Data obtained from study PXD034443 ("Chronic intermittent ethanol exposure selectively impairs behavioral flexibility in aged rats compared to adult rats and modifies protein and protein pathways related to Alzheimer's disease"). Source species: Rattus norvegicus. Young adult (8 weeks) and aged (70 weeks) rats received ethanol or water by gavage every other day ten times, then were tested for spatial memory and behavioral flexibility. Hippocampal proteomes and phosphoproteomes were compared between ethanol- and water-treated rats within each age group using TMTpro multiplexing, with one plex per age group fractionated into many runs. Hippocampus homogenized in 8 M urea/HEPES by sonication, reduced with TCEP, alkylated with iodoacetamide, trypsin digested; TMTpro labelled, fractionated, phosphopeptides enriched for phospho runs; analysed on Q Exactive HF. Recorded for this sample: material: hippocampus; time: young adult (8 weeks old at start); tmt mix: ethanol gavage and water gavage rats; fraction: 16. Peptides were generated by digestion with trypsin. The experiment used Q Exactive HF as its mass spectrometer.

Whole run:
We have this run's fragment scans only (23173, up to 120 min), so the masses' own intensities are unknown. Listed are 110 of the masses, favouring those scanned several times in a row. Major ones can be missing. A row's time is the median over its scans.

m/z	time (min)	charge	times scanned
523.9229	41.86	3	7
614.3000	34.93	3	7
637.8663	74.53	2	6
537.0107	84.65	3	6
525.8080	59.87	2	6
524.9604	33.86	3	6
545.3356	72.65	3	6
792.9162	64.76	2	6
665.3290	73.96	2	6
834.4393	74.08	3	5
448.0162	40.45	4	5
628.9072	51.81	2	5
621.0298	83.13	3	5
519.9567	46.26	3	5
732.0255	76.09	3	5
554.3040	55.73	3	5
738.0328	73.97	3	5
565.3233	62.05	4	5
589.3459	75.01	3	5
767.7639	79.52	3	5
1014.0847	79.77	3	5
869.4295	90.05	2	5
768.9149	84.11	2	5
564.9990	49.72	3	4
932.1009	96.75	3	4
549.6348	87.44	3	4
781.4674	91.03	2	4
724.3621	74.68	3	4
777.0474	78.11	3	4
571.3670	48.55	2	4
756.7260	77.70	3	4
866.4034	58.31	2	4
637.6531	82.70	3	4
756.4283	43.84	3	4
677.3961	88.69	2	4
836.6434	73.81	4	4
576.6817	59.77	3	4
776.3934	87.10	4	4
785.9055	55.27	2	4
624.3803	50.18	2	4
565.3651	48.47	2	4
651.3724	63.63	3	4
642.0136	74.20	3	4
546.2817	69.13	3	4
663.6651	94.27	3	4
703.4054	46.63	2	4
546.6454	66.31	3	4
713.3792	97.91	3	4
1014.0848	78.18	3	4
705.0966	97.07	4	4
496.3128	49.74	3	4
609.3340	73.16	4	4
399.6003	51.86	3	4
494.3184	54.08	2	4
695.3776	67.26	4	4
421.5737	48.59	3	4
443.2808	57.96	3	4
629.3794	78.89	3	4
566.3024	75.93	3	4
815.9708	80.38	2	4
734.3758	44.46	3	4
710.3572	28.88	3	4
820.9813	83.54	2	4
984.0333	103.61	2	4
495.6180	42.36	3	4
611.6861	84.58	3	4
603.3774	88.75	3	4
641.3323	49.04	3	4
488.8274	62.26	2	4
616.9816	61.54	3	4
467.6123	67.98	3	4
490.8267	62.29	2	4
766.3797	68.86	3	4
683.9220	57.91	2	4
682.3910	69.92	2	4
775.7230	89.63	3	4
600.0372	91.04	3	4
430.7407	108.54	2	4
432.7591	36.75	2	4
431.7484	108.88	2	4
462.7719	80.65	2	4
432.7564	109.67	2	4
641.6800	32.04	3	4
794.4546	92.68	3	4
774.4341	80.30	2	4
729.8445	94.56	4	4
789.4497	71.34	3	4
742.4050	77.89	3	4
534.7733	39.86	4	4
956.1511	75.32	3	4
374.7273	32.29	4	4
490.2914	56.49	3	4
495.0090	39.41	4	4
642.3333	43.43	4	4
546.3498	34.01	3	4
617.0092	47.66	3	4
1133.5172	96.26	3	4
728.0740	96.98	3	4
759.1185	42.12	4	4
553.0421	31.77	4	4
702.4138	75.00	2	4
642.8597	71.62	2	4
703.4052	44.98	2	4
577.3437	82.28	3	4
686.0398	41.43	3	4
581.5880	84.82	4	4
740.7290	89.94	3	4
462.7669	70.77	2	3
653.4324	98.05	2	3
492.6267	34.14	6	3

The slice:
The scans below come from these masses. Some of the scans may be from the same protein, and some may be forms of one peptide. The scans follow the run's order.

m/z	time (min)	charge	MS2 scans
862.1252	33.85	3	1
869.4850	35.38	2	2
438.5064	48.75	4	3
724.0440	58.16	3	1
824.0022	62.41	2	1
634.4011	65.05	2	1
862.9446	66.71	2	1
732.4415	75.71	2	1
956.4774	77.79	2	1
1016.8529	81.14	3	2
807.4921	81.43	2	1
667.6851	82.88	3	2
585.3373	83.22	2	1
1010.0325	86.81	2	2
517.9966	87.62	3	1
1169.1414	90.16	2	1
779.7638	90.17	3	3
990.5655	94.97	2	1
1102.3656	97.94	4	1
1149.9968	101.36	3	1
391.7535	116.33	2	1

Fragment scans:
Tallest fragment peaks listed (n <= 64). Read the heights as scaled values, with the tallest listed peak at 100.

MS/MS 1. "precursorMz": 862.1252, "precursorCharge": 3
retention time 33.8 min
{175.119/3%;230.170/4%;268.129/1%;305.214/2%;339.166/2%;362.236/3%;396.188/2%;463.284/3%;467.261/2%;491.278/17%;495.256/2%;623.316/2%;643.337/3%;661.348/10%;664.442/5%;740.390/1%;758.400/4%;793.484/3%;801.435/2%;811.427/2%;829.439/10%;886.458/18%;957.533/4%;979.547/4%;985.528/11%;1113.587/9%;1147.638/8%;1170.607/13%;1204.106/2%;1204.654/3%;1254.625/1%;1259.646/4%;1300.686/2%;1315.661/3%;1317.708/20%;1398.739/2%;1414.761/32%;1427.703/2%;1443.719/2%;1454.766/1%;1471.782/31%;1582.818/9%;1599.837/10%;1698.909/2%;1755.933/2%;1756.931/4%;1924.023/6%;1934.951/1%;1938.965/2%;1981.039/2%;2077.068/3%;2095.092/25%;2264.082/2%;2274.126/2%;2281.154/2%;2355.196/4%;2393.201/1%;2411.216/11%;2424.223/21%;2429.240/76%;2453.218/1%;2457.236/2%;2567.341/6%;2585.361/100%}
Interpretation: (+304.21)-GEP(+15.99)GPAGVQGPP(+15.99)GPAGEEGK(+304.21)R
How sure: 90%
Source protein: Collagen alpha-1(I) chain (Col1a1, P02454)
Labelled peaks:
{175.119/3% y1;230.170/4% none;268.129/1% P(+15.99)GP internal;305.214/2% cleaved tag;339.166/2% P(+15.99)GPA internal;362.236/3% b1;396.188/2% QGPP(+15.99) internal;463.284/3% a2;467.261/2% none;491.278/17% b2;495.256/2% P(+15.99)GPAGV internal;623.316/2% none;643.337/3% b4-18;661.348/10% b4;664.442/5% y3;740.390/1% b5-18;758.400/4% b5;793.484/3% y4;801.435/2% none;811.427/2% b6-18;829.439/10% b6;886.458/18% b7;957.533/4% a8;979.547/4% y6;985.528/11% b8;1113.587/9% b9;1147.638/8% y8;1170.607/13% b10;1204.106/2% none;1204.654/3% y9;1254.625/1% none;1259.646/4% none;1300.686/2% y10-17;1315.661/3% none;1317.708/20% y10;1398.739/2% none;1414.761/32% y11;1427.703/2% none;1443.719/2% none;1454.766/1% y12-17;1471.782/31% y12;1582.818/9% y13-17;1599.837/10% y13;1698.909/2% y14;1755.933/2% y15;1756.931/4% y15+i;1924.023/6% y17;1934.951/1% none;1938.965/2% none;1981.039/2% y18;2077.068/3% y19-17;2095.092/25% none;2264.082/2% none;2274.126/2% none;2281.154/2% none;2355.196/4% none;2393.201/1% b20-17;2411.216/11% none;2424.223/21% none;2429.240/76% none;2453.218/1% none;2457.236/2% none;2567.341/6% none;2585.361/100% none}

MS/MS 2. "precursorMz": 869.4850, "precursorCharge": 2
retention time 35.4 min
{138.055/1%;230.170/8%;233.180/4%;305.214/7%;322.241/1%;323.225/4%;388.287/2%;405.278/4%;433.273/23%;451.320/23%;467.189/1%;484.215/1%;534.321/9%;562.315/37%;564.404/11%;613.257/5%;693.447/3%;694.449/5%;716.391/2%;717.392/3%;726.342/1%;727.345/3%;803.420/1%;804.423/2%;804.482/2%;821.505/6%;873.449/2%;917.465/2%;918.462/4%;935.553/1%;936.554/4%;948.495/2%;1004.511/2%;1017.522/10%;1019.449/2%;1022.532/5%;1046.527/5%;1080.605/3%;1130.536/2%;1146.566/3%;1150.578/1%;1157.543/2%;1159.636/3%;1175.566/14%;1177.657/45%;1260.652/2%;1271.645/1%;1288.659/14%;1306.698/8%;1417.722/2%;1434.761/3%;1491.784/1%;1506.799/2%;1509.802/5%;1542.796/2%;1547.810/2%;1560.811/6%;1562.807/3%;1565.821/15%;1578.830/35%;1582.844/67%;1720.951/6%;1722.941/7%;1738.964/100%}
Interpretation: (+304.21)-QEPGSNQEIK(+304.21)
How sure: 99%
Source protein: Phospholipid hydroperoxide glutathione peroxidase (Gpx4, P36970)
Labelled peaks:
{138.055/1% none;230.170/8% none;233.180/4% none;305.214/7% cleaved tag;322.241/1% none;323.225/4% none;388.287/2% none;405.278/4% a1;433.273/23% b1;451.320/23% y1;467.189/1% none;484.215/1% PGSNQ internal;534.321/9% a2;562.315/37% b2;564.404/11% y2;613.257/5% PGSNQE internal;693.447/3% y3;694.449/5% none;716.391/2% b4;717.392/3% none;726.342/1% none;727.345/3% none;803.420/1% b5;804.423/2% none;804.482/2% y4-17;821.505/6% y4;873.449/2% none;917.465/2% b6;918.462/4% none;935.553/1% y5;936.554/4% none;948.495/2% none;1004.511/2% none;1017.522/10% none;1019.449/2% none;1022.532/5% none;1046.527/5% none;1080.605/3% none;1130.536/2% none;1146.566/3% none;1150.578/1% none;1157.543/2% b8-17;1159.636/3% y8-17;1175.566/14% none;1177.657/45% none;1260.652/2% none;1271.645/1% none;1288.659/14% y9-17;1306.698/8% none;1417.722/2% none;1434.761/3% none;1491.784/1% none;1506.799/2% none;1509.802/5% none;1542.796/2% none;1547.810/2% none;1560.811/6% none;1562.807/3% none;1565.821/15% none;1578.830/35% none;1582.844/67% none;1720.951/6% none;1722.941/7% none;1738.964/100% none}

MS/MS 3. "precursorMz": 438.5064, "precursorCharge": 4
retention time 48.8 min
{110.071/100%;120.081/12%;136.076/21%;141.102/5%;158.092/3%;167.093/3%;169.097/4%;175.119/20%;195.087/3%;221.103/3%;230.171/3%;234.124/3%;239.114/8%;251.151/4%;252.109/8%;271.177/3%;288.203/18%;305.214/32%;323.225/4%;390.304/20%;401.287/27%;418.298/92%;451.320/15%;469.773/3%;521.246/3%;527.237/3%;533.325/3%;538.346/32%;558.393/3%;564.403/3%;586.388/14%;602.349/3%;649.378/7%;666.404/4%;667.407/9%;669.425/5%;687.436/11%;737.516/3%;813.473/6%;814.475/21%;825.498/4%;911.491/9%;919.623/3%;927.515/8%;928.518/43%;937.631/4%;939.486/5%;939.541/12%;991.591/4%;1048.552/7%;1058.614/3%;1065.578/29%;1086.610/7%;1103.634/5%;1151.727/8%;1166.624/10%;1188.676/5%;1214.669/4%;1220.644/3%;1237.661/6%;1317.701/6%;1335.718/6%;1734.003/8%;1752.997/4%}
Interpretation: (+304.21)-LPATHNFQHLLR
How sure: 99%
Source protein: Ras and Rab interactor 1 (Rin1, P97680)
Labelled peaks:
{110.071/100% immonium H;120.081/12% immonium F;136.076/21% none;141.102/5% PA-28 internal;158.092/3% y1-17;167.093/3% none;169.097/4% PA internal;175.119/20% y1;195.087/3% none;221.103/3% TH-18 internal;230.171/3% none;234.124/3% none;239.114/8% TH internal;251.151/4% HL internal;252.109/8% HN internal;271.177/3% y2-17;288.203/18% y2;305.214/32% cleaved tag;323.225/4% none;390.304/20% a1;401.287/27% y3;418.298/92% b1;451.320/15% none;469.773/3% b6^2;521.246/3% PATHN internal;527.237/3% HNFQ internal;533.325/3% none;538.346/32% y4;558.393/3% a3;564.403/3% none;586.388/14% b3;602.349/3% none;649.378/7% y5-17;666.404/4% y5;667.407/9% none;669.425/5% b4-18;687.436/11% b4;737.516/3% none;813.473/6% y6;814.475/21% none;825.498/4% none;911.491/9% none;919.623/3% none;927.515/8% y7;928.518/43% none;937.631/4% none;939.486/5% none;939.541/12% none;991.591/4% none;1048.552/7% none;1058.614/3% none;1065.578/29% none;1086.610/7% none;1103.634/5% none;1151.727/8% none;1166.624/10% none;1188.676/5% none;1214.669/4% none;1220.644/3% none;1237.661/6% none;1317.701/6% none;1335.718/6% none;1734.003/8% none;1752.997/4% none}

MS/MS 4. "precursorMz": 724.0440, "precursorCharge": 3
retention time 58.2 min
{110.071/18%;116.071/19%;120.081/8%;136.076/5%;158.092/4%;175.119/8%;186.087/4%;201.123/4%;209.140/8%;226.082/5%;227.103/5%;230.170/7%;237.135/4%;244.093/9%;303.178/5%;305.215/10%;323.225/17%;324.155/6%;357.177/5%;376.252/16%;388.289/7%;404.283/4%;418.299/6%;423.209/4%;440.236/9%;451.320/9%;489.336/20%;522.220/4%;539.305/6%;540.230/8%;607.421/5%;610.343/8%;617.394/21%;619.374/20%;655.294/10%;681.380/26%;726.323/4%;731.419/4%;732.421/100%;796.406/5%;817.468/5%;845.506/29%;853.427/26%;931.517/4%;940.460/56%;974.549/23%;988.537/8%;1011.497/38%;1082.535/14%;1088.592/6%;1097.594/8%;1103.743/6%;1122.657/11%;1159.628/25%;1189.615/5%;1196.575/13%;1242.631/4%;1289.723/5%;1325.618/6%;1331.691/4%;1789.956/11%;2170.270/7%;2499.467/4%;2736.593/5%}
Interpretation: (+304.21)-ALQDLENAASGDAAVHQR
How sure: 99%
Source protein: Regulation of nuclear pre-mRNA domain-containing protein 1A (RGD1307374_predicted, A6J2K6)
Labelled peaks:
{110.071/18% immonium H;116.071/19% none;120.081/8% none;136.076/5% none;158.092/4% y1-17;175.119/8% y1;186.087/4% NA internal;201.123/4% none;209.140/8% VH-28 internal;226.082/5% none;227.103/5% none;230.170/7% none;237.135/4% VH internal;244.093/9% QD internal;303.178/5% y2;305.215/10% cleaved tag;323.225/17% none;324.155/6% none;357.177/5% LQD internal;376.252/16% b1;388.289/7% none;404.283/4% none;418.299/6% none;423.209/4% y3-17;440.236/9% y3;451.320/9% none;489.336/20% b2;522.220/4% none;539.305/6% y4;540.230/8% none;607.421/5% none;610.343/8% y5;617.394/21% b3;619.374/20% none;655.294/10% none;681.380/26% y6;726.323/4% none;731.419/4% none;732.421/100% b4;796.406/5% y7;817.468/5% none;845.506/29% b5;853.427/26% y8;931.517/4% none;940.460/56% y9;974.549/23% b6;988.537/8% none;1011.497/38% y10;1082.535/14% y11;1088.592/6% b7;1097.594/8% none;1103.743/6% none;1122.657/11% none;1159.628/25% b8;1189.615/5% none;1196.575/13% y12;1242.631/4% none;1289.723/5% none;1325.618/6% y13;1331.691/4% none;1789.956/11% none;2170.270/7% none;2499.467/4% none;2736.593/5% none}
Apparently also in the isolation window: (+304.21)-LGGSPTNGNSAAPSPPESEP/3 at m/z 724.02, with y1 116.071, b4 619.374, y6 655.294, b7 931.517, b8 988.537, b10 1189.615, b12 1331.691

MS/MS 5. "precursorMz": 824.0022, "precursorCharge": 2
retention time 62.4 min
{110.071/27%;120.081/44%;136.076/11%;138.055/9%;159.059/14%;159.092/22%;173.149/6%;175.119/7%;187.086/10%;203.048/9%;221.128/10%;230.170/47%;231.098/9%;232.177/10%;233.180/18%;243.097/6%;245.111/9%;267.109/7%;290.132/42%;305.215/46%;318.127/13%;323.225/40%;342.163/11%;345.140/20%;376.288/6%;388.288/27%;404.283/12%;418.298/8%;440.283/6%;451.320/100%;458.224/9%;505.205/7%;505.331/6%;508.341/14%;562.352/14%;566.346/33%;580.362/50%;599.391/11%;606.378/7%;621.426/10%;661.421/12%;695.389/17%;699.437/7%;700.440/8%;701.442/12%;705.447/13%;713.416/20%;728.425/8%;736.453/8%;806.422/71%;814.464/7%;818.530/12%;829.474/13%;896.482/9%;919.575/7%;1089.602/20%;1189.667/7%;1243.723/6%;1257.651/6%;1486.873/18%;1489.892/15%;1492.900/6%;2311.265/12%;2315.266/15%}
Interpretation: (+304.21)-VTTVITYNK(+304.21)
How sure: 99%
Source protein: Sortilin-related VPS10 domain containing receptor 2 (Sorcs2, D3ZW09)
Labelled peaks:
{110.071/27% none;120.081/44% none;136.076/11% immonium Y;138.055/9% none;159.059/14% none;159.092/22% none;173.149/6% none;175.119/7% none;187.086/10% none;203.048/9% none;221.128/10% none;230.170/47% none;231.098/9% none;232.177/10% none;233.180/18% none;243.097/6% none;245.111/9% none;267.109/7% none;290.132/42% none;305.215/46% cleaved tag;318.127/13% none;323.225/40% none;342.163/11% none;345.140/20% none;376.288/6% a1;388.288/27% none;404.283/12% b1;418.298/8% none;440.283/6% none;451.320/100% y1;458.224/9% none;505.205/7% none;505.331/6% b2;508.341/14% none;562.352/14% none;566.346/33% none;580.362/50% none;599.391/11% none;606.378/7% b3;621.426/10% none;661.421/12% none;695.389/17% none;699.437/7% none;700.440/8% none;701.442/12% none;705.447/13% b4;713.416/20% none;728.425/8% y3;736.453/8% none;806.422/71% none;814.464/7% none;818.530/12% b5;829.474/13% y4;896.482/9% none;919.575/7% b6;1089.602/20% none;1189.667/7% none;1243.723/6% y8;1257.651/6% none;1486.873/18% none;1489.892/15% none;1492.900/6% none;2311.265/12% none;2315.266/15% none}

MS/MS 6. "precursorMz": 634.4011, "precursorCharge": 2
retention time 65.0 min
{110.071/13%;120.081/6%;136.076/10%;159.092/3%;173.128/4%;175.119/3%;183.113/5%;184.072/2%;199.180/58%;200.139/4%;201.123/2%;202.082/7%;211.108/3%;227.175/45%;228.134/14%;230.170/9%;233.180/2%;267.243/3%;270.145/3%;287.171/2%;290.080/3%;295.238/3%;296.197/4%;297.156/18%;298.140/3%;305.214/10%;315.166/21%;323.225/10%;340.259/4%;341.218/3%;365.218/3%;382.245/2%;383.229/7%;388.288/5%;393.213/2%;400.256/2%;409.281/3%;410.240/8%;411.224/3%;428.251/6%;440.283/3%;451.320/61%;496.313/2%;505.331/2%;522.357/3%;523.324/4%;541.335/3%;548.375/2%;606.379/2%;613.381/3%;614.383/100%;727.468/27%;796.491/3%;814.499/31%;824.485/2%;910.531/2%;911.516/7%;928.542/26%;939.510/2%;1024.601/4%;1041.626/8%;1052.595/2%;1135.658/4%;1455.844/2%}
Interpretation: LIINSLYK(+304.21)
How sure: 99%
Source protein: Endoplasmin (Hsp90b1, Q66HD0)
Labelled peaks:
{110.071/13% none;120.081/6% none;136.076/10% immonium Y;159.092/3% none;173.128/4% SL-28 internal;175.119/3% none;183.113/5% SL-18 internal;184.072/2% NS-18 internal;199.180/58% a2;200.139/4% IN-28 internal;201.123/2% SL internal;202.082/7% NS internal;211.108/3% none;227.175/45% b2;228.134/14% IN internal;230.170/9% none;233.180/2% none;267.243/3% none;270.145/3% none;287.171/2% none;290.080/3% none;295.238/3% none;296.197/4% none;297.156/18% INS-18 internal;298.140/3% none;305.214/10% cleaved tag;315.166/21% INS internal;323.225/10% none;340.259/4% b3;341.218/3% IIN internal;365.218/3% none;382.245/2% none;383.229/7% none;388.288/5% none;393.213/2% none;400.256/2% none;409.281/3% none;410.240/8% none;411.224/3% none;428.251/6% IINS internal;440.283/3% none;451.320/61% y1;496.313/2% none;505.331/2% none;522.357/3% none;523.324/4% b5-18;541.335/3% b5;548.375/2% none;606.379/2% none;613.381/3% none;614.383/100% y2;727.468/27% y3;796.491/3% y4-18;814.499/31% y4;824.485/2% none;910.531/2% y5-18;911.516/7% y5-17;928.542/26% y5;939.510/2% none;1024.601/4% y6-17;1041.626/8% y6;1052.595/2% none;1135.658/4% none;1455.844/2% none}

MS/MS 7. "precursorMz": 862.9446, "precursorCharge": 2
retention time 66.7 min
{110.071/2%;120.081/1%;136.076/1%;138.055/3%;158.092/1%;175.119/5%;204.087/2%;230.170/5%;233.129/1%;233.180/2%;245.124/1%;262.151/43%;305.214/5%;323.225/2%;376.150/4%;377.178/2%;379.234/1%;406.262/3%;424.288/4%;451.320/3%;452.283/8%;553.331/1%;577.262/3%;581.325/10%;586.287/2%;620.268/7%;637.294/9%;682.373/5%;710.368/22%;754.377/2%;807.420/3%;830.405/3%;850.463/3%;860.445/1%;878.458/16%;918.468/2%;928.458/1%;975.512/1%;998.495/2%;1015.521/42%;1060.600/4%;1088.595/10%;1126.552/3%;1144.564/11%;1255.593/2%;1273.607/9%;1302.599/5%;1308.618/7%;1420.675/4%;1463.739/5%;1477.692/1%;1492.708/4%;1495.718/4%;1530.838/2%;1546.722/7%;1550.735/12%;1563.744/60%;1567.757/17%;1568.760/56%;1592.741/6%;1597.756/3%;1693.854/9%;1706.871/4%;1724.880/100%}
Interpretation: (+304.21)-FEEPAPLPYDSR
How sure: 99%
Source protein: Tight junction protein ZO-1 (Tjp1, A0A0G2K2P5)
Labelled peaks:
{110.071/2% none;120.081/1% immonium F;136.076/1% immonium Y;138.055/3% none;158.092/1% y1-17;175.119/5% y1;204.087/2% none;230.170/5% none;233.129/1% none;233.180/2% none;245.124/1% y2-17;262.151/43% y2;305.214/5% cleaved tag;323.225/2% none;376.150/4% PYD internal;377.178/2% y3;379.234/1% PAPL internal;406.262/3% none;424.288/4% a1;451.320/3% none;452.283/8% b1;553.331/1% a2;577.262/3% none;581.325/10% b2;586.287/2% PLPYD internal;620.268/7% y5-17;637.294/9% y5;682.373/5% a3;710.368/22% b3;754.377/2% none;807.420/3% b4;830.405/3% y7-17;850.463/3% a5;860.445/1% b5-18;878.458/16% b5;918.468/2% y8;928.458/1% none;975.512/1% b6;998.495/2% y9-17;1015.521/42% y9;1060.600/4% a7;1088.595/10% b7;1126.552/3% y10-18;1144.564/11% y10;1255.593/2% y11-18;1273.607/9% y11;1302.599/5% none;1308.618/7% none;1420.675/4% none;1463.739/5% b10;1477.692/1% none;1492.708/4% none;1495.718/4% none;1530.838/2% none;1546.722/7% none;1550.735/12% none;1563.744/60% none;1567.757/17% none;1568.760/56% none;1592.741/6% none;1597.756/3% none;1693.854/9% none;1706.871/4% none;1724.880/100% precursor}

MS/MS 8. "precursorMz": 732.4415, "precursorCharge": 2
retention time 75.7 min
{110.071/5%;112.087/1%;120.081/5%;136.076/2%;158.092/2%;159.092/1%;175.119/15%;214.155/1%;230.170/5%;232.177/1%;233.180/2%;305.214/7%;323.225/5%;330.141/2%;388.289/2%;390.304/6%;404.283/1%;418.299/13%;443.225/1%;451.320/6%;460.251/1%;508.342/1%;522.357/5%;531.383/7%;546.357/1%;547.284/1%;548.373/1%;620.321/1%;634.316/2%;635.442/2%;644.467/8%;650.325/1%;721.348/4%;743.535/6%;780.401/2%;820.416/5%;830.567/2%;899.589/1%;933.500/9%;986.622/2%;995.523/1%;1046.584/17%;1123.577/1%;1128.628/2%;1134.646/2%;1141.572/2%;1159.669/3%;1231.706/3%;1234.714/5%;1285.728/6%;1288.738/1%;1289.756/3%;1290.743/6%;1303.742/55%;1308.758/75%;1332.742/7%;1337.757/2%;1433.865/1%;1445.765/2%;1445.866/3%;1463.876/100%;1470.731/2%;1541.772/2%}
Interpretation: (+304.21)-IILVSSSLGDR
How sure: 99%
Source protein: Sortilin-related VPS10 domain containing receptor 2 (Sorcs2, D3ZW09)
Labelled peaks:
{110.071/5% none;112.087/1% immonium R-17;120.081/5% none;136.076/2% none;158.092/2% y1-17;159.092/1% none;175.119/15% y1;214.155/1% none;230.170/5% none;232.177/1% none;233.180/2% none;305.214/7% cleaved tag;323.225/5% none;330.141/2% y3-17;388.289/2% none;390.304/6% a1;404.283/1% none;418.299/13% b1;443.225/1% y4-17;451.320/6% none;460.251/1% y4;508.342/1% none;522.357/5% none;531.383/7% b2;546.357/1% none;547.284/1% y5;548.373/1% none;620.321/1% none;634.316/2% y6;635.442/2% none;644.467/8% b3;650.325/1% none;721.348/4% y7;743.535/6% b4;780.401/2% none;820.416/5% y8;830.567/2% b5;899.589/1% b6-18;933.500/9% y9;986.622/2% b7-18;995.523/1% none;1046.584/17% y10;1123.577/1% none;1128.628/2% none;1134.646/2% none;1141.572/2% none;1159.669/3% none;1231.706/3% none;1234.714/5% none;1285.728/6% none;1288.738/1% none;1289.756/3% b10;1290.743/6% none;1303.742/55% none;1308.758/75% none;1332.742/7% none;1337.757/2% none;1433.865/1% none;1445.765/2% none;1445.866/3% none;1463.876/100% precursor;1470.731/2% none;1541.772/2% none}

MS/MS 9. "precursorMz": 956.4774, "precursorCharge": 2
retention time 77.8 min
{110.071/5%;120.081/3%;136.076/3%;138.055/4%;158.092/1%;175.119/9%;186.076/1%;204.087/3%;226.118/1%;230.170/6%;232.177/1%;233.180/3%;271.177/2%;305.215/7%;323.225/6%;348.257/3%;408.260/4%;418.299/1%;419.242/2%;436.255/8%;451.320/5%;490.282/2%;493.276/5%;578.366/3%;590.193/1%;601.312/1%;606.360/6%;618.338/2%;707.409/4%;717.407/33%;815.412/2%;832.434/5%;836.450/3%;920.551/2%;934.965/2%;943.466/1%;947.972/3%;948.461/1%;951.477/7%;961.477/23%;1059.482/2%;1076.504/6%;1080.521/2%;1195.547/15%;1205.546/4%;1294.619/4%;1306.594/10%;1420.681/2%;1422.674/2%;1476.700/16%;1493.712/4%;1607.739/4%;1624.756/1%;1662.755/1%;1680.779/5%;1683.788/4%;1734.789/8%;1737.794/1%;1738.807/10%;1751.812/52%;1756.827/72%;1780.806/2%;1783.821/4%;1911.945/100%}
Interpretation: (+304.21)-MGLTEDEDVQAMLR
How sure: 99%
Source protein: Phosphoinositide phospholipase C (Plcd3, A0ABK0LMR7)
Labelled peaks:
{110.071/5% none;120.081/3% none;136.076/3% none;138.055/4% none;158.092/1% y1-17;175.119/9% y1;186.076/1% none;204.087/3% none;226.118/1% none;230.170/6% none;232.177/1% none;233.180/3% none;271.177/2% y2-17;305.215/7% cleaved tag;323.225/6% none;348.257/3% none;408.260/4% a1;418.299/1% none;419.242/2% y3;436.255/8% b1;451.320/5% none;490.282/2% y4;493.276/5% b2;578.366/3% a3;590.193/1% none;601.312/1% y5-17;606.360/6% b3;618.338/2% y5;707.409/4% b4;717.407/33% y6;815.412/2% y7-17;832.434/5% y7;836.450/3% b5;920.551/2% none;934.965/2% none;943.466/1% y8-18;947.972/3% precursor-17^2;948.461/1% none;951.477/7% b6;961.477/23% y8;1059.482/2% y9-17;1076.504/6% y9;1080.521/2% b7;1195.547/15% b8;1205.546/4% y10;1294.619/4% b9;1306.594/10% y11;1420.681/2% none;1422.674/2% b10;1476.700/16% y13;1493.712/4% b11;1607.739/4% none;1624.756/1% b12;1662.755/1% none;1680.779/5% none;1683.788/4% none;1734.789/8% none;1737.794/1% none;1738.807/10% none;1751.812/52% none;1756.827/72% none;1780.806/2% none;1783.821/4% none;1911.945/100% precursor}

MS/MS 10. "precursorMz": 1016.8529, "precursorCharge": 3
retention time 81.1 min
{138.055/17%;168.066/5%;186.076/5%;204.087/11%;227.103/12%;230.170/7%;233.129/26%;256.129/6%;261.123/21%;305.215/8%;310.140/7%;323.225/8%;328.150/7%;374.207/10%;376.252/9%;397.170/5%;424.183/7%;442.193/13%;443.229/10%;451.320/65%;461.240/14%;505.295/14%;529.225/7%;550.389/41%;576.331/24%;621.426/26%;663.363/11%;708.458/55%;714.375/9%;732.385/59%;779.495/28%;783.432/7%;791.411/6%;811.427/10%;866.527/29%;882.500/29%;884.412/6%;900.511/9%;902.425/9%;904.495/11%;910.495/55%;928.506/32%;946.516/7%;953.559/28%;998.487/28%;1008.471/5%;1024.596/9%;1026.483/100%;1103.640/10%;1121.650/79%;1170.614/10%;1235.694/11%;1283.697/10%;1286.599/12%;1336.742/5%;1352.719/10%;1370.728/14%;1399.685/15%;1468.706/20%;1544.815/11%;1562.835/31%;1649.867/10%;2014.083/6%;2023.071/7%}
Interpretation: (+304.21)-AEASS(+79.97)PVPYLSPETNPASSASAVK(+304.21)
How sure: 98%
Source protein: Tight junction protein ZO-1 (Tjp1, A0A0G2K2P5)
Labelled peaks:
{138.055/17% none;168.066/5% none;186.076/5% none;204.087/11% none;227.103/12% PE internal;230.170/7% none;233.129/26% PY-28 internal;256.129/6% PAS internal;261.123/21% PY internal;305.215/8% cleaved tag;310.140/7% PET-18 internal;323.225/8% none;328.150/7% PET internal;374.207/10% PYL internal;376.252/9% b1;397.170/5% none;424.183/7% none;442.193/13% PETN internal;443.229/10% none;451.320/65% y1;461.240/14% PYLS internal;505.295/14% b2;529.225/7% none;550.389/41% y2;576.331/24% b3;621.426/26% y3;663.363/11% b4;708.458/55% y4;714.375/9% none;732.385/59% b5-98;779.495/28% y5;783.432/7% none;791.411/6% none;811.427/10% none;866.527/29% y6;882.500/29% none;884.412/6% none;900.511/9% none;902.425/9% none;904.495/11% none;910.495/55% none;928.506/32% b7-98;946.516/7% none;953.559/28% y7;998.487/28% a7;1008.471/5% b7-18;1024.596/9% y8;1026.483/100% b7;1103.640/10% y9-18;1121.650/79% y9;1170.614/10% none;1235.694/11% y10;1283.697/10% none;1286.599/12% b9;1336.742/5% y11;1352.719/10% none;1370.728/14% none;1399.685/15% b10;1468.706/20% b11-18;1544.815/11% y13-18;1562.835/31% y13;1649.867/10% y14;2014.083/6% none;2023.071/7% y17}

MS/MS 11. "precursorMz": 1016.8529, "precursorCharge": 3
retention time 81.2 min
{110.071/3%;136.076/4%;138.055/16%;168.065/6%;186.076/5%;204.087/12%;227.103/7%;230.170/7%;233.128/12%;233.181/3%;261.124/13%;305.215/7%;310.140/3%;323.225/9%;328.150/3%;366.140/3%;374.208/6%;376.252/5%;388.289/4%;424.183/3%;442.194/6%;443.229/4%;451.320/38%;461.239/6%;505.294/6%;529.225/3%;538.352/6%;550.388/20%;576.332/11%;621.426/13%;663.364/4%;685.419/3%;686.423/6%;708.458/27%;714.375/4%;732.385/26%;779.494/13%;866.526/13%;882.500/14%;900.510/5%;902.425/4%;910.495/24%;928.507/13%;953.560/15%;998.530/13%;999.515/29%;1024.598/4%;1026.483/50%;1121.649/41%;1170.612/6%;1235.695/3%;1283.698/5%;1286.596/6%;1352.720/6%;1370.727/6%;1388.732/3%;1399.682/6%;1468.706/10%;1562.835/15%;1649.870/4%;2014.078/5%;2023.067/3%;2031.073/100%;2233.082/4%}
Same precursor as scan 10 and at about the same time. The peaks in common include that scan's y6, y7, y8, y9, y10, y13, y14 and y17.
Interpretation: (+304.21)-AEASS(+79.97)PVPYLSPETNPASSASAVK(+304.21)
How sure: 98%
Source protein: Tight junction protein ZO-1 (Tjp1, A0A0G2K2P5)
Labelled peaks:
{110.071/3% none;136.076/4% immonium Y;138.055/16% none;168.065/6% none;186.076/5% none;204.087/12% none;227.103/7% PE internal;230.170/7% none;233.128/12% PY-28 internal;233.181/3% none;261.124/13% PY internal;305.215/7% cleaved tag;310.140/3% PET-18 internal;323.225/9% none;328.150/3% PET internal;366.140/3% none;374.208/6% PYL internal;376.252/5% b1;388.289/4% none;424.183/3% none;442.194/6% PETN internal;443.229/4% none;451.320/38% y1;461.239/6% PYLS internal;505.294/6% b2;529.225/3% none;538.352/6% none;550.388/20% y2;576.332/11% b3;621.426/13% y3;663.364/4% b4;685.419/3% none;686.423/6% none;708.458/27% y4;714.375/4% none;732.385/26% b5-98;779.494/13% y5;866.526/13% y6;882.500/14% none;900.510/5% none;902.425/4% none;910.495/24% none;928.507/13% b7-98;953.560/15% y7;998.530/13% none;999.515/29% none;1024.598/4% y8;1026.483/50% b7;1121.649/41% y9;1170.612/6% none;1235.695/3% y10;1283.698/5% none;1286.596/6% b9;1352.720/6% none;1370.727/6% none;1388.732/3% b11-98;1399.682/6% b10;1468.706/10% b11-18;1562.835/15% y13;1649.870/4% y14;2014.078/5% none;2023.067/3% y17;2031.073/100% none;2233.082/4% none}

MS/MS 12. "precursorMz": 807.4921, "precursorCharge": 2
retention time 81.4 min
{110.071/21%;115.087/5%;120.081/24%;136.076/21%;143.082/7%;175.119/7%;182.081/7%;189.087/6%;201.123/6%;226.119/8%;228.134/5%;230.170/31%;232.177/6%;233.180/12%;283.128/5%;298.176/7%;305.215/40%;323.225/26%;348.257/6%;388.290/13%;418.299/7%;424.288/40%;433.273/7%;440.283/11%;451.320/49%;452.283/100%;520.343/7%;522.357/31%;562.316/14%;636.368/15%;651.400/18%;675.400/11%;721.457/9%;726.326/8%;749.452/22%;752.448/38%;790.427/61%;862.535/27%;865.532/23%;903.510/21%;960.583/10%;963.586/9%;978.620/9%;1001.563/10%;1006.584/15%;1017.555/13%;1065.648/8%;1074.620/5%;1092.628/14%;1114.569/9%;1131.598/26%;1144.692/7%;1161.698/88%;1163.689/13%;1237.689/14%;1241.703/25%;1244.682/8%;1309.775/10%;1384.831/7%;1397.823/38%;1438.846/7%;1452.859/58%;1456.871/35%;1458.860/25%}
Interpretation: (+304.21)-FPSLLTEAK(+304.21)
How sure: 99%
Source protein: DCN1-like protein 3 (Dcun1d3, Q4V8B2)
Labelled peaks:
{110.071/21% none;115.087/5% none;120.081/24% immonium F;136.076/21% none;143.082/7% none;175.119/7% none;182.081/7% none;189.087/6% none;201.123/6% none;226.119/8% none;228.134/5% none;230.170/31% none;232.177/6% none;233.180/12% none;283.128/5% none;298.176/7% PSL internal;305.215/40% cleaved tag;323.225/26% none;348.257/6% none;388.290/13% none;418.299/7% none;424.288/40% a1;433.273/7% y5^2;440.283/11% none;451.320/49% y1;452.283/100% b1;520.343/7% none;522.357/31% y2;562.316/14% none;636.368/15% b3;651.400/18% y3;675.400/11% none;721.457/9% a4;726.326/8% none;749.452/22% b4;752.448/38% y4;790.427/61% none;862.535/27% b5;865.532/23% y5;903.510/21% none;960.583/10% none;963.586/9% b6;978.620/9% y6;1001.563/10% none;1006.584/15% none;1017.555/13% none;1065.648/8% y7;1074.620/5% b7-18;1092.628/14% b7;1114.569/9% none;1131.598/26% none;1144.692/7% y8-18;1161.698/88% none;1163.689/13% none;1237.689/14% none;1241.703/25% none;1244.682/8% none;1309.775/10% none;1384.831/7% none;1397.823/38% none;1438.846/7% none;1452.859/58% none;1456.871/35% none;1458.860/25% none}

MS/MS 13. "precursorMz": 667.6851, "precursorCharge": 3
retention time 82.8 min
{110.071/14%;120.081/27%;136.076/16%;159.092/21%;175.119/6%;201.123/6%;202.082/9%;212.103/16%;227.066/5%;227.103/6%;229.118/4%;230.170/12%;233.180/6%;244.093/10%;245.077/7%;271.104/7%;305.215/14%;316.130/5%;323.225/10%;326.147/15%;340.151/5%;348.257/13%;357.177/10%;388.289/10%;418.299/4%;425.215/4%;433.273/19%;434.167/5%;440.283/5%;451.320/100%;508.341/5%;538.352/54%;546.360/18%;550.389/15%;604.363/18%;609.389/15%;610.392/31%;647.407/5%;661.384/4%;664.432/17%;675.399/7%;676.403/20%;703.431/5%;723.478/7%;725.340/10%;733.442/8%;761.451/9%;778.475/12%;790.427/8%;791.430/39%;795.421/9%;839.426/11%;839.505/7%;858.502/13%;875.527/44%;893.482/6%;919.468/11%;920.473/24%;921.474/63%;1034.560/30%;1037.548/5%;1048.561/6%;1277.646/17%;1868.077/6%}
Interpretation: no confident match

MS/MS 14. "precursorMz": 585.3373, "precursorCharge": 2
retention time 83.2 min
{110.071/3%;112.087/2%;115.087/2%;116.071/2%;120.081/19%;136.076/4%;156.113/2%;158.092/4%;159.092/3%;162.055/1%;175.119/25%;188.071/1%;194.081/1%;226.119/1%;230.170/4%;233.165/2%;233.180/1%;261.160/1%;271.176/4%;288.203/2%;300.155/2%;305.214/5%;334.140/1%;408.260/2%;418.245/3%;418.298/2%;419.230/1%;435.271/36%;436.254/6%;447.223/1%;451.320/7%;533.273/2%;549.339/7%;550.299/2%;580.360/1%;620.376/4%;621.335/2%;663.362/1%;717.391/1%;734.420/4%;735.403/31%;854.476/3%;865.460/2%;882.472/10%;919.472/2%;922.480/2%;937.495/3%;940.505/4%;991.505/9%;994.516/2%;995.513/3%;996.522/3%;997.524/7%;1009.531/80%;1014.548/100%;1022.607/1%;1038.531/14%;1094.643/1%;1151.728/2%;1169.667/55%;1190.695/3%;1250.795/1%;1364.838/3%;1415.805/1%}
Interpretation: (+304.21)-MLADFLR
How sure: 99%
Source protein: Regulation of nuclear pre-mRNA domain-containing protein 1A (RGD1307374_predicted, A6J2K6)
Labelled peaks:
{110.071/3% none;112.087/2% immonium R-17;115.087/2% none;116.071/2% none;120.081/19% immonium F;136.076/4% none;156.113/2% none;158.092/4% y1-17;159.092/3% none;162.055/1% none;175.119/25% y1;188.071/1% none;194.081/1% none;226.119/1% none;230.170/4% none;233.165/2% none;233.180/1% none;261.160/1% none;271.176/4% y2-17;288.203/2% y2;300.155/2% LAD internal;305.214/5% cleaved tag;334.140/1% ADF internal;408.260/2% a1;418.245/3% y3-17;418.298/2% none;419.230/1% none;435.271/36% y3;436.254/6% b1;447.223/1% LADF internal;451.320/7% none;533.273/2% y4-17;549.339/7% b2;550.299/2% y4;580.360/1% none;620.376/4% b3;621.335/2% y5;663.362/1% none;717.391/1% b4-18;734.420/4% y6;735.403/31% b4;854.476/3% a5;865.460/2% none;882.472/10% b5;919.472/2% none;922.480/2% none;937.495/3% none;940.505/4% none;991.505/9% none;994.516/2% none;995.513/3% none;996.522/3% none;997.524/7% none;1009.531/80% none;1014.548/100% none;1022.607/1% none;1038.531/14% none;1094.643/1% none;1151.728/2% none;1169.667/55% precursor;1190.695/3% none;1250.795/1% none;1364.838/3% none;1415.805/1% none}

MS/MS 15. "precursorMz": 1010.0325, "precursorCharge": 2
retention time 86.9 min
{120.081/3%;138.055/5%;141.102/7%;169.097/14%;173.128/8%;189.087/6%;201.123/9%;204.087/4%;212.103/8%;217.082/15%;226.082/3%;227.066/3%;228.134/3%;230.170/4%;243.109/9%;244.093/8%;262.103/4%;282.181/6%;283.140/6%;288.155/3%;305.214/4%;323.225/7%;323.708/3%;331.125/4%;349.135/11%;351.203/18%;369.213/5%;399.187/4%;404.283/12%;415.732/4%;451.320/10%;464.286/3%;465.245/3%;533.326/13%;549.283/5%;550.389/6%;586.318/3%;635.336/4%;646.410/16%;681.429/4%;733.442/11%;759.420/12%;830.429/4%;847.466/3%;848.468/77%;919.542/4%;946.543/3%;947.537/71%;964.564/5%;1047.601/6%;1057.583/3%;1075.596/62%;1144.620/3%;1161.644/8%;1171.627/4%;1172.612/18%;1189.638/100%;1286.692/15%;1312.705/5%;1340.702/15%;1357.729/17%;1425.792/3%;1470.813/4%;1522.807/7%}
Interpretation: (+304.21)-VELSDVQNPAISISEN
How sure: 99%
Source protein: Very-long-chain (3R)-3-hydroxyacyl-CoA dehydratase (Hacd3, A6J5D7)
Labelled peaks:
{120.081/3% none;138.055/5% none;141.102/7% PA-28 internal;169.097/14% PA internal;173.128/8% LS-28 internal;189.087/6% SE-28 internal;201.123/9% LS internal;204.087/4% none;212.103/8% NP internal;217.082/15% SE internal;226.082/3% none;227.066/3% none;228.134/3% VQ internal;230.170/4% none;243.109/9% QN internal;244.093/8% y2-18;262.103/4% y2;282.181/6% PAI internal;283.140/6% NPA internal;288.155/3% SIS internal;305.214/4% cleaved tag;323.225/7% none;323.708/3% none;331.125/4% y3-18;349.135/11% y3;351.203/18% none;369.213/5% PAIS internal;399.187/4% none;404.283/12% b1;415.732/4% none;451.320/10% none;464.286/3% none;465.245/3% none;533.326/13% b2;549.283/5% none;550.389/6% none;586.318/3% none;635.336/4% none;646.410/16% b3;681.429/4% none;733.442/11% b4;759.420/12% none;830.429/4% y8;847.466/3% none;848.468/77% b5;919.542/4% a6;946.543/3% none;947.537/71% b6;964.564/5% none;1047.601/6% a7;1057.583/3% b7-18;1075.596/62% b7;1144.620/3% none;1161.644/8% a8;1171.627/4% b8-18;1172.612/18% b8-17;1189.638/100% b8;1286.692/15% b9;1312.705/5% none;1340.702/15% b10-17;1357.729/17% b10;1425.792/3% none;1470.813/4% b11;1522.807/7% none}

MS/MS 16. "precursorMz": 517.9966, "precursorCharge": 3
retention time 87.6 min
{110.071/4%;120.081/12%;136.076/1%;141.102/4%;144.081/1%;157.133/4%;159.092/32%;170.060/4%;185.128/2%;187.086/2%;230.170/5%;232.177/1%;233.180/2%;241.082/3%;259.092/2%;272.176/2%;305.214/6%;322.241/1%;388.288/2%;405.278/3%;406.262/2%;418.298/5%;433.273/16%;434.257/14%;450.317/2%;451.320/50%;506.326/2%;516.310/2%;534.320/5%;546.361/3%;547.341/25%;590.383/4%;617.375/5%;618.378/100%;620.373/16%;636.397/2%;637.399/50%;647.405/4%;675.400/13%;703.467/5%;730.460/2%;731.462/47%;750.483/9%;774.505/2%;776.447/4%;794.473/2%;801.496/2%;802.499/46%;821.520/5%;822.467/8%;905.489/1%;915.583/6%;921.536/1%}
Interpretation: (+304.21)-EIAIALWK(+304.21)
How sure: 99%
Source protein: DCN1-like protein 3 (Dcun1d3, Q4V8B2)
Labelled peaks:
{110.071/4% none;120.081/12% none;136.076/1% none;141.102/4% none;144.081/1% none;157.133/4% IA-28 internal;159.092/32% immonium W;170.060/4% none;185.128/2% IA internal;187.086/2% none;230.170/5% none;232.177/1% none;233.180/2% none;241.082/3% none;259.092/2% none;272.176/2% none;305.214/6% cleaved tag;322.241/1% none;388.288/2% none;405.278/3% none;406.262/2% a1;418.298/5% none;433.273/16% none;434.257/14% b1;450.317/2% none;451.320/50% y1;506.326/2% none;516.310/2% none;534.320/5% none;546.361/3% none;547.341/25% b2;590.383/4% a3;617.375/5% none;618.378/100% b3;620.373/16% y2-17;636.397/2% none;637.399/50% y2;647.405/4% none;675.400/13% none;703.467/5% a4;730.460/2% none;731.462/47% b4;750.483/9% y3;774.505/2% a5;776.447/4% none;794.473/2% none;801.496/2% none;802.499/46% b5;821.520/5% y4;822.467/8% none;905.489/1% none;915.583/6% b6;921.536/1% none}

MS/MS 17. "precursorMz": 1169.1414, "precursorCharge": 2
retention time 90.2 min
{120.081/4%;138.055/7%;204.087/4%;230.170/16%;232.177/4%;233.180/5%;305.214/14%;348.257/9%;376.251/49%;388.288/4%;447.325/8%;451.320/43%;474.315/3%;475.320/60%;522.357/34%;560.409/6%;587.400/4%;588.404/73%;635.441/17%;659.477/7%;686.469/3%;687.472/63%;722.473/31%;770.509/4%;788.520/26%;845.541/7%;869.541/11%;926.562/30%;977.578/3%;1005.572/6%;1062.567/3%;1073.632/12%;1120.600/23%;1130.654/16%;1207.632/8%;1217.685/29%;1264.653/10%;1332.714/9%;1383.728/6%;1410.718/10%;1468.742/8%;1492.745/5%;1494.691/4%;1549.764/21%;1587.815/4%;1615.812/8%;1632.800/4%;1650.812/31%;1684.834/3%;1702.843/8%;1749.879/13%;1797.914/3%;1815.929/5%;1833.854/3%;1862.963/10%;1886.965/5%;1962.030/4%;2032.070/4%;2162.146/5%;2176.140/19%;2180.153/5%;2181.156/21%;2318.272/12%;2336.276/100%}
Interpretation: (+304.21)-AVLVTGC(+57.02)DSGFGFSLAK(+304.21)
How sure: 99%
Source protein: D-beta-hydroxybutyrate dehydrogenase, mitochondrial (Bdh1, P29147)
Labelled peaks:
{120.081/4% immonium F;138.055/7% none;204.087/4% none;230.170/16% none;232.177/4% none;233.180/5% none;305.214/14% cleaved tag;348.257/9% a1;376.251/49% b1;388.288/4% none;447.325/8% a2;451.320/43% y1;474.315/3% none;475.320/60% b2;522.357/34% y2;560.409/6% a3;587.400/4% none;588.404/73% b3;635.441/17% y3;659.477/7% a4;686.469/3% none;687.472/63% b4;722.473/31% y4;770.509/4% b5-18;788.520/26% b5;845.541/7% b6;869.541/11% y5;926.562/30% y6;977.578/3% a7;1005.572/6% b7;1062.567/3% none;1073.632/12% y7;1120.600/23% b8;1130.654/16% y8;1207.632/8% b9;1217.685/29% y9;1264.653/10% b10;1332.714/9% y10;1383.728/6% none;1410.718/10% none;1468.742/8% b12;1492.745/5% y11;1494.691/4% none;1549.764/21% y12;1587.815/4% a13;1615.812/8% b13;1632.800/4% y13-18;1650.812/31% y13;1684.834/3% b14-18;1702.843/8% b14;1749.879/13% y14;1797.914/3% b15-18;1815.929/5% b15;1833.854/3% none;1862.963/10% y15;1886.965/5% b16;1962.030/4% y16;2032.070/4% none;2162.146/5% none;2176.140/19% none;2180.153/5% none;2181.156/21% none;2318.272/12% none;2336.276/100% none}

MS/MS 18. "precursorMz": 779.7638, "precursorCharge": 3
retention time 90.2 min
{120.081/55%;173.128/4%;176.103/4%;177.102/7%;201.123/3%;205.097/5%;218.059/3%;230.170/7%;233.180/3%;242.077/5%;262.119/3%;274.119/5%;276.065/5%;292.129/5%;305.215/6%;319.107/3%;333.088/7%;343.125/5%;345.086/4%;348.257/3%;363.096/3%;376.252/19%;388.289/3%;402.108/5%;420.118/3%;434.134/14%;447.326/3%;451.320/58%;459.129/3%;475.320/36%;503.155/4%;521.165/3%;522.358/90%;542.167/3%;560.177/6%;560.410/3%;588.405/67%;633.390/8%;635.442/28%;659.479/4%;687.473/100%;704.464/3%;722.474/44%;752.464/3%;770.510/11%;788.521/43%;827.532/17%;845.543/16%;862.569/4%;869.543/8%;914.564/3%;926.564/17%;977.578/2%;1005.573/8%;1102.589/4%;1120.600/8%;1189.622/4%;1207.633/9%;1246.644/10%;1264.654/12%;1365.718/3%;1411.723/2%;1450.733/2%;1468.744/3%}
Same neutral mass as scan 17, at another charge and at about the same time. Recurring here: scan 17's b10, b12, y1, y2, y3, y4, y5 and y6.
Interpretation: (+304.21)-AVLVTGC(+57.02)DSGFGFSLAK(+304.21)
How sure: 99%
Source protein: D-beta-hydroxybutyrate dehydrogenase, mitochondrial (Bdh1, P29147)
Labelled peaks:
{120.081/55% immonium F;173.128/4% VT-28 internal;176.103/4% none;177.102/7% GF-28 internal;201.123/3% VT internal;205.097/5% GF internal;218.059/3% GC(+57.02) internal;230.170/7% none;233.180/3% none;242.077/5% none;262.119/3% GFG internal;274.119/5% SGF-18 internal;276.065/5% C(+57.02)D internal;292.129/5% SGF internal;305.215/6% cleaved tag;319.107/3% TGC(+57.02) internal;333.088/7% GC(+57.02)D internal;343.125/5% none;345.086/4% C(+57.02)DS-18 internal;348.257/3% a1;363.096/3% C(+57.02)DS internal;376.252/19% b1;388.289/3% none;402.108/5% none;420.118/3% GC(+57.02)DS internal;434.134/14% TGC(+57.02)D internal;447.326/3% a2;451.320/58% y1;459.129/3% none;475.320/36% b2;503.155/4% none;521.165/3% none;522.358/90% y2;542.167/3% none;560.177/6% none;560.410/3% a3;588.405/67% b3;633.390/8% none;635.442/28% y3;659.479/4% a4;687.473/100% b4;704.464/3% y4-18;722.474/44% y4;752.464/3% none;770.510/11% b5-18;788.521/43% b5;827.532/17% b6-18;845.543/16% b6;862.569/4% none;869.543/8% y5;914.564/3% none;926.564/17% y6;977.578/2% a7;1005.573/8% b7;1102.589/4% b8-18;1120.600/8% b8;1189.622/4% b9-18;1207.633/9% b9;1246.644/10% b10-18;1264.654/12% b10;1365.718/3% none;1411.723/2% b11;1450.733/2% b12-18;1468.744/3% b12}

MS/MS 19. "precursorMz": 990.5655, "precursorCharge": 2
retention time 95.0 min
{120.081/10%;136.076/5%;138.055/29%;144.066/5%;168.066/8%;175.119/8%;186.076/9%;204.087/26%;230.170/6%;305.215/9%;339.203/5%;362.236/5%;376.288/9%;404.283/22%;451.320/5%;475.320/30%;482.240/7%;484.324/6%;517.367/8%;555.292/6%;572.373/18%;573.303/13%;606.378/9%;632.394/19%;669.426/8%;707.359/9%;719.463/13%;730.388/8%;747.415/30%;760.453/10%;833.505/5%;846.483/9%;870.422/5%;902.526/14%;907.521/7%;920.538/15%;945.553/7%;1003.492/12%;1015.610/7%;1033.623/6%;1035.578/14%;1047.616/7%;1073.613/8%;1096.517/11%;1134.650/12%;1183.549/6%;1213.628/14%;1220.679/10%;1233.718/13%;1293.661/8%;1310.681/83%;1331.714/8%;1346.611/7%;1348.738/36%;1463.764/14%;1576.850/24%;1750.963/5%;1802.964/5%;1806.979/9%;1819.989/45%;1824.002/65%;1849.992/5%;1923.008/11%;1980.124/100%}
Interpretation: (+304.21)-VLDQFQVVPLQFSR
How sure: 99%
Source protein: Sortilin-related VPS10 domain containing receptor 2 (Sorcs2, D3ZW09)
Labelled peaks:
{120.081/10% immonium F;136.076/5% none;138.055/29% none;144.066/5% none;168.066/8% none;175.119/8% y1;186.076/9% none;204.087/26% none;230.170/6% none;305.215/9% cleaved tag;339.203/5% PLQ internal;362.236/5% none;376.288/9% a1;404.283/22% b1;451.320/5% none;475.320/30% none;482.240/7% none;484.324/6% none;517.367/8% b2;555.292/6% none;572.373/18% none;573.303/13% PLQFS internal;606.378/9% none;632.394/19% b3;669.426/8% none;707.359/9% none;719.463/13% none;730.388/8% y6-17;747.415/30% y6;760.453/10% b4;833.505/5% none;846.483/9% y7;870.422/5% none;902.526/14% none;907.521/7% b5;920.538/15% none;945.553/7% y8;1003.492/12% none;1015.610/7% none;1033.623/6% none;1035.578/14% b6;1047.616/7% none;1073.613/8% y9;1096.517/11% none;1134.650/12% b7;1183.549/6% none;1213.628/14% none;1220.679/10% y10;1233.718/13% b8;1293.661/8% none;1310.681/83% none;1331.714/8% y11-17;1346.611/7% none;1348.738/36% y11;1463.764/14% y12;1576.850/24% y13;1750.963/5% none;1802.964/5% none;1806.979/9% none;1819.989/45% none;1824.002/65% none;1849.992/5% none;1923.008/11% none;1980.124/100% precursor}

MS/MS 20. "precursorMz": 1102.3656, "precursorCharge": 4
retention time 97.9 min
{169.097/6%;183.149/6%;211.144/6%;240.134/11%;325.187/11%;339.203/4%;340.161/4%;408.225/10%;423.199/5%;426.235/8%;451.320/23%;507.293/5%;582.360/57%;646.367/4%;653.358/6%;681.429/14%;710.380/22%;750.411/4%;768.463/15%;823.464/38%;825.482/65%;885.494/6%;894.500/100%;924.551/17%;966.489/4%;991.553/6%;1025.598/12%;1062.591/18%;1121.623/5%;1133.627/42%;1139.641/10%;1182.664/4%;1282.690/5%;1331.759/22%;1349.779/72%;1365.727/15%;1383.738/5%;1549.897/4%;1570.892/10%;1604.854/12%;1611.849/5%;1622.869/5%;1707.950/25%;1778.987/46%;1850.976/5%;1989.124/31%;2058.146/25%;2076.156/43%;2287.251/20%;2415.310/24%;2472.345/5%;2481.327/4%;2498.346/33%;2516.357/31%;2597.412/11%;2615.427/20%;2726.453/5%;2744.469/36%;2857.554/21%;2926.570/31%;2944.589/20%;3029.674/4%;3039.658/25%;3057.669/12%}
Interpretation: (+304.21)-NSFGLAPAAPLQVHAPLSPNQTVEISLPLNTVGSVMK(+304.21)
How sure: 99%
Source protein: AP-1 complex subunit beta-1 (Ap1b1, P52303)
Labelled peaks:
{169.097/6% AP internal;183.149/6% PL-28 internal;211.144/6% PL internal;240.134/11% APA internal;325.187/11% PLN internal;339.203/4% PLQ internal;340.161/4% PNQ internal;408.225/10% none;423.199/5% none;426.235/8% PLNT internal;451.320/23% y1;507.293/5% none;582.360/57% y2;646.367/4% PLQVHA internal;653.358/6% b3;681.429/14% y3;710.380/22% b4;750.411/4% none;768.463/15% y4;823.464/38% b5;825.482/65% y5;885.494/6% none;894.500/100% b6;924.551/17% y6;966.489/4% none;991.553/6% b7;1025.598/12% y7;1062.591/18% b8;1121.623/5% y8-18;1133.627/42% b9;1139.641/10% y8;1182.664/4% none;1282.690/5% none;1331.759/22% y10-18;1349.779/72% y10;1365.727/15% none;1383.738/5% none;1549.897/4% y12;1570.892/10% b13;1604.854/12% none;1611.849/5% none;1622.869/5% none;1707.950/25% b14;1778.987/46% b15;1850.976/5% none;1989.124/31% b17;2058.146/25% b18-18;2076.156/43% b18;2287.251/20% b20;2415.310/24% b21;2472.345/5% none;2481.327/4% none;2498.346/33% b22-18;2516.357/31% b22;2597.412/11% b23-18;2615.427/20% b23;2726.453/5% b24-18;2744.469/36% b24;2857.554/21% b25;2926.570/31% b26-18;2944.589/20% b26;3029.674/4% a27;3039.658/25% b27-18;3057.669/12% b27}

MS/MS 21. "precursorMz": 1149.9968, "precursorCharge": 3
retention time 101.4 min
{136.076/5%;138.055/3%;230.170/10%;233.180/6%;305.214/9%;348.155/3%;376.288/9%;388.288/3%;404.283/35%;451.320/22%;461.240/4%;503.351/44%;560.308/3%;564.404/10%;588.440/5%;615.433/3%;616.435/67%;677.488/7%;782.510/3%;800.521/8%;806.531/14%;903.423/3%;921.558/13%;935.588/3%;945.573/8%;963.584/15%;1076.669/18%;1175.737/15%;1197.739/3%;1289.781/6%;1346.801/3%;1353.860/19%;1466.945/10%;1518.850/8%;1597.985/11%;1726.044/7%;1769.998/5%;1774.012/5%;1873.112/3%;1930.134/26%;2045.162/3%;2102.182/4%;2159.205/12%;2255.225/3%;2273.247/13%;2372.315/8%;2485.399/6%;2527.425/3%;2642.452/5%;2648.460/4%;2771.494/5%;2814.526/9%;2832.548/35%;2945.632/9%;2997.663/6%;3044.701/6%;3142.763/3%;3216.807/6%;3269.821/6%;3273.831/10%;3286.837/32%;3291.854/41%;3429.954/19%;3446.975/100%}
Interpretation: (+304.21)-VVLPSYLVNGGDGFQMIK(+304.21)DELLK(+304.21)
How sure: 99%
Source protein: 5'-nucleotidase (Nt5e, P21588)
Labelled peaks:
{136.076/5% immonium Y;138.055/3% none;230.170/10% none;233.180/6% none;305.214/9% cleaved tag;348.155/3% PSY internal;376.288/9% a1;388.288/3% none;404.283/35% b1;451.320/22% y1;461.240/4% LPSY internal;503.351/44% b2;560.308/3% PSYLV internal;564.404/10% y2;588.440/5% a3;615.433/3% none;616.435/67% b3;677.488/7% y3;782.510/3% b5-18;800.521/8% b5;806.531/14% y4;903.423/3% none;921.558/13% y5;935.588/3% a6;945.573/8% b6-18;963.584/15% b6;1076.669/18% b7;1175.737/15% b8;1197.739/3% none;1289.781/6% b9;1346.801/3% b10;1353.860/19% y6;1466.945/10% y7;1518.850/8% b12;1597.985/11% y8;1726.044/7% y9;1769.998/5% none;1774.012/5% none;1873.112/3% y10;1930.134/26% y11;2045.162/3% y12;2102.182/4% y13;2159.205/12% y14;2255.225/3% y15-18;2273.247/13% y15;2372.315/8% y16;2485.399/6% y17;2527.425/3% b18;2642.452/5% b19;2648.460/4% y18;2771.494/5% b20;2814.526/9% y20-18;2832.548/35% y20;2945.632/9% y21;2997.663/6% b22;3044.701/6% y22;3142.763/3% none;3216.807/6% none;3269.821/6% none;3273.831/10% none;3286.837/32% none;3291.854/41% none;3429.954/19% none;3446.975/100% none}

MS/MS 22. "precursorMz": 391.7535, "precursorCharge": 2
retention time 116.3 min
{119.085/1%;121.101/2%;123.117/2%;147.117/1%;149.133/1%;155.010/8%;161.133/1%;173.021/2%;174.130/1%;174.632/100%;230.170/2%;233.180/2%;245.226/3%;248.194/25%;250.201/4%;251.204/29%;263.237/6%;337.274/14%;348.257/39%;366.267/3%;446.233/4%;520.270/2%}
Interpretation: not identified

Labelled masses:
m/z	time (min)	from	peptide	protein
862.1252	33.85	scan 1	(+304.21)-GEP(+15.99)GPAGVQGPP(+15.99)GPAGEEGK(+304.21)R	Col1a1
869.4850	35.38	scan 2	(+304.21)-QEPGSNQEIK(+304.21)	Gpx4
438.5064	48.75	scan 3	(+304.21)-LPATHNFQHLLR	Rin1
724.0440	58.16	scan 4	(+304.21)-ALQDLENAASGDAAVHQR	Regulation of nuclear pre-mRNA domain-containing protein 1A (A6J2K6)
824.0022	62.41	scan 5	(+304.21)-VTTVITYNK(+304.21)	Sorcs2
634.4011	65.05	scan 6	LIINSLYK(+304.21)	Hsp90b1
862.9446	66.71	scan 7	(+304.21)-FEEPAPLPYDSR	Tjp1
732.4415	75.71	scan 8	(+304.21)-IILVSSSLGDR	Sorcs2
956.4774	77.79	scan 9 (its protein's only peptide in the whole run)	(+304.21)-MGLTEDEDVQAMLR	Plcd3 (rests on one peptide)
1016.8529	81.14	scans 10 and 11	(+304.21)-AEASS(+79.97)PVPYLSPETNPASSASAVK(+304.21)	Tjp1
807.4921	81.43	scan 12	(+304.21)-FPSLLTEAK(+304.21)	Dcun1d3
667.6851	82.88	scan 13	no label	-
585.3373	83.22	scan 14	(+304.21)-MLADFLR	Regulation of nuclear pre-mRNA domain-containing protein 1A (A6J2K6)
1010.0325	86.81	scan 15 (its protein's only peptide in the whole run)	(+304.21)-VELSDVQNPAISISEN	Hacd3 (rests on one peptide)
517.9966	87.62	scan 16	(+304.21)-EIAIALWK(+304.21)	Dcun1d3
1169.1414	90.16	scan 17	(+304.21)-AVLVTGC(+57.02)DSGFGFSLAK(+304.21)	Bdh1
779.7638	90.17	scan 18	(+304.21)-AVLVTGC(+57.02)DSGFGFSLAK(+304.21)	Bdh1
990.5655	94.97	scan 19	(+304.21)-VLDQFQVVPLQFSR	Sorcs2
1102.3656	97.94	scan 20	(+304.21)-NSFGLAPAAPLQVHAPLSPNQTVEISLPLNTVGSVMK(+304.21)	Ap1b1
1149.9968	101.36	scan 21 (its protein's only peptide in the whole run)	(+304.21)-VVLPSYLVNGGDGFQMIK(+304.21)DELLK(+304.21)	Nt5e (rests on one peptide)
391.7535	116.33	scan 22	no label	-

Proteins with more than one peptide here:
- Scans 4 and 14: 2 peptides of Regulation of nuclear pre-mRNA domain-containing protein 1A (RGD1307374_predicted, A6J2K6). These scans cover residues 274-291 and 348-354 of its 417 residues.
- Scans 5, 8 and 19: 3 peptides of Sortilin-related VPS10 domain containing receptor 2 (Sorcs2, D3ZW09). These scans cover residues 217-227, 470-478 and 960-973 of its 1164 residues.
- Scans 7, 10 and 11: 2 peptides of Tight junction protein ZO-1 (Tjp1, A0A0G2K2P5). These scans cover residues 923-946 and 1131-1142 of its 1765 residues.
- Scans 12 and 16: 2 peptides of DCN1-like protein 3 (Dcun1d3, Q4V8B2). These scans cover residues 166-174 and 203-210 of its 304 residues.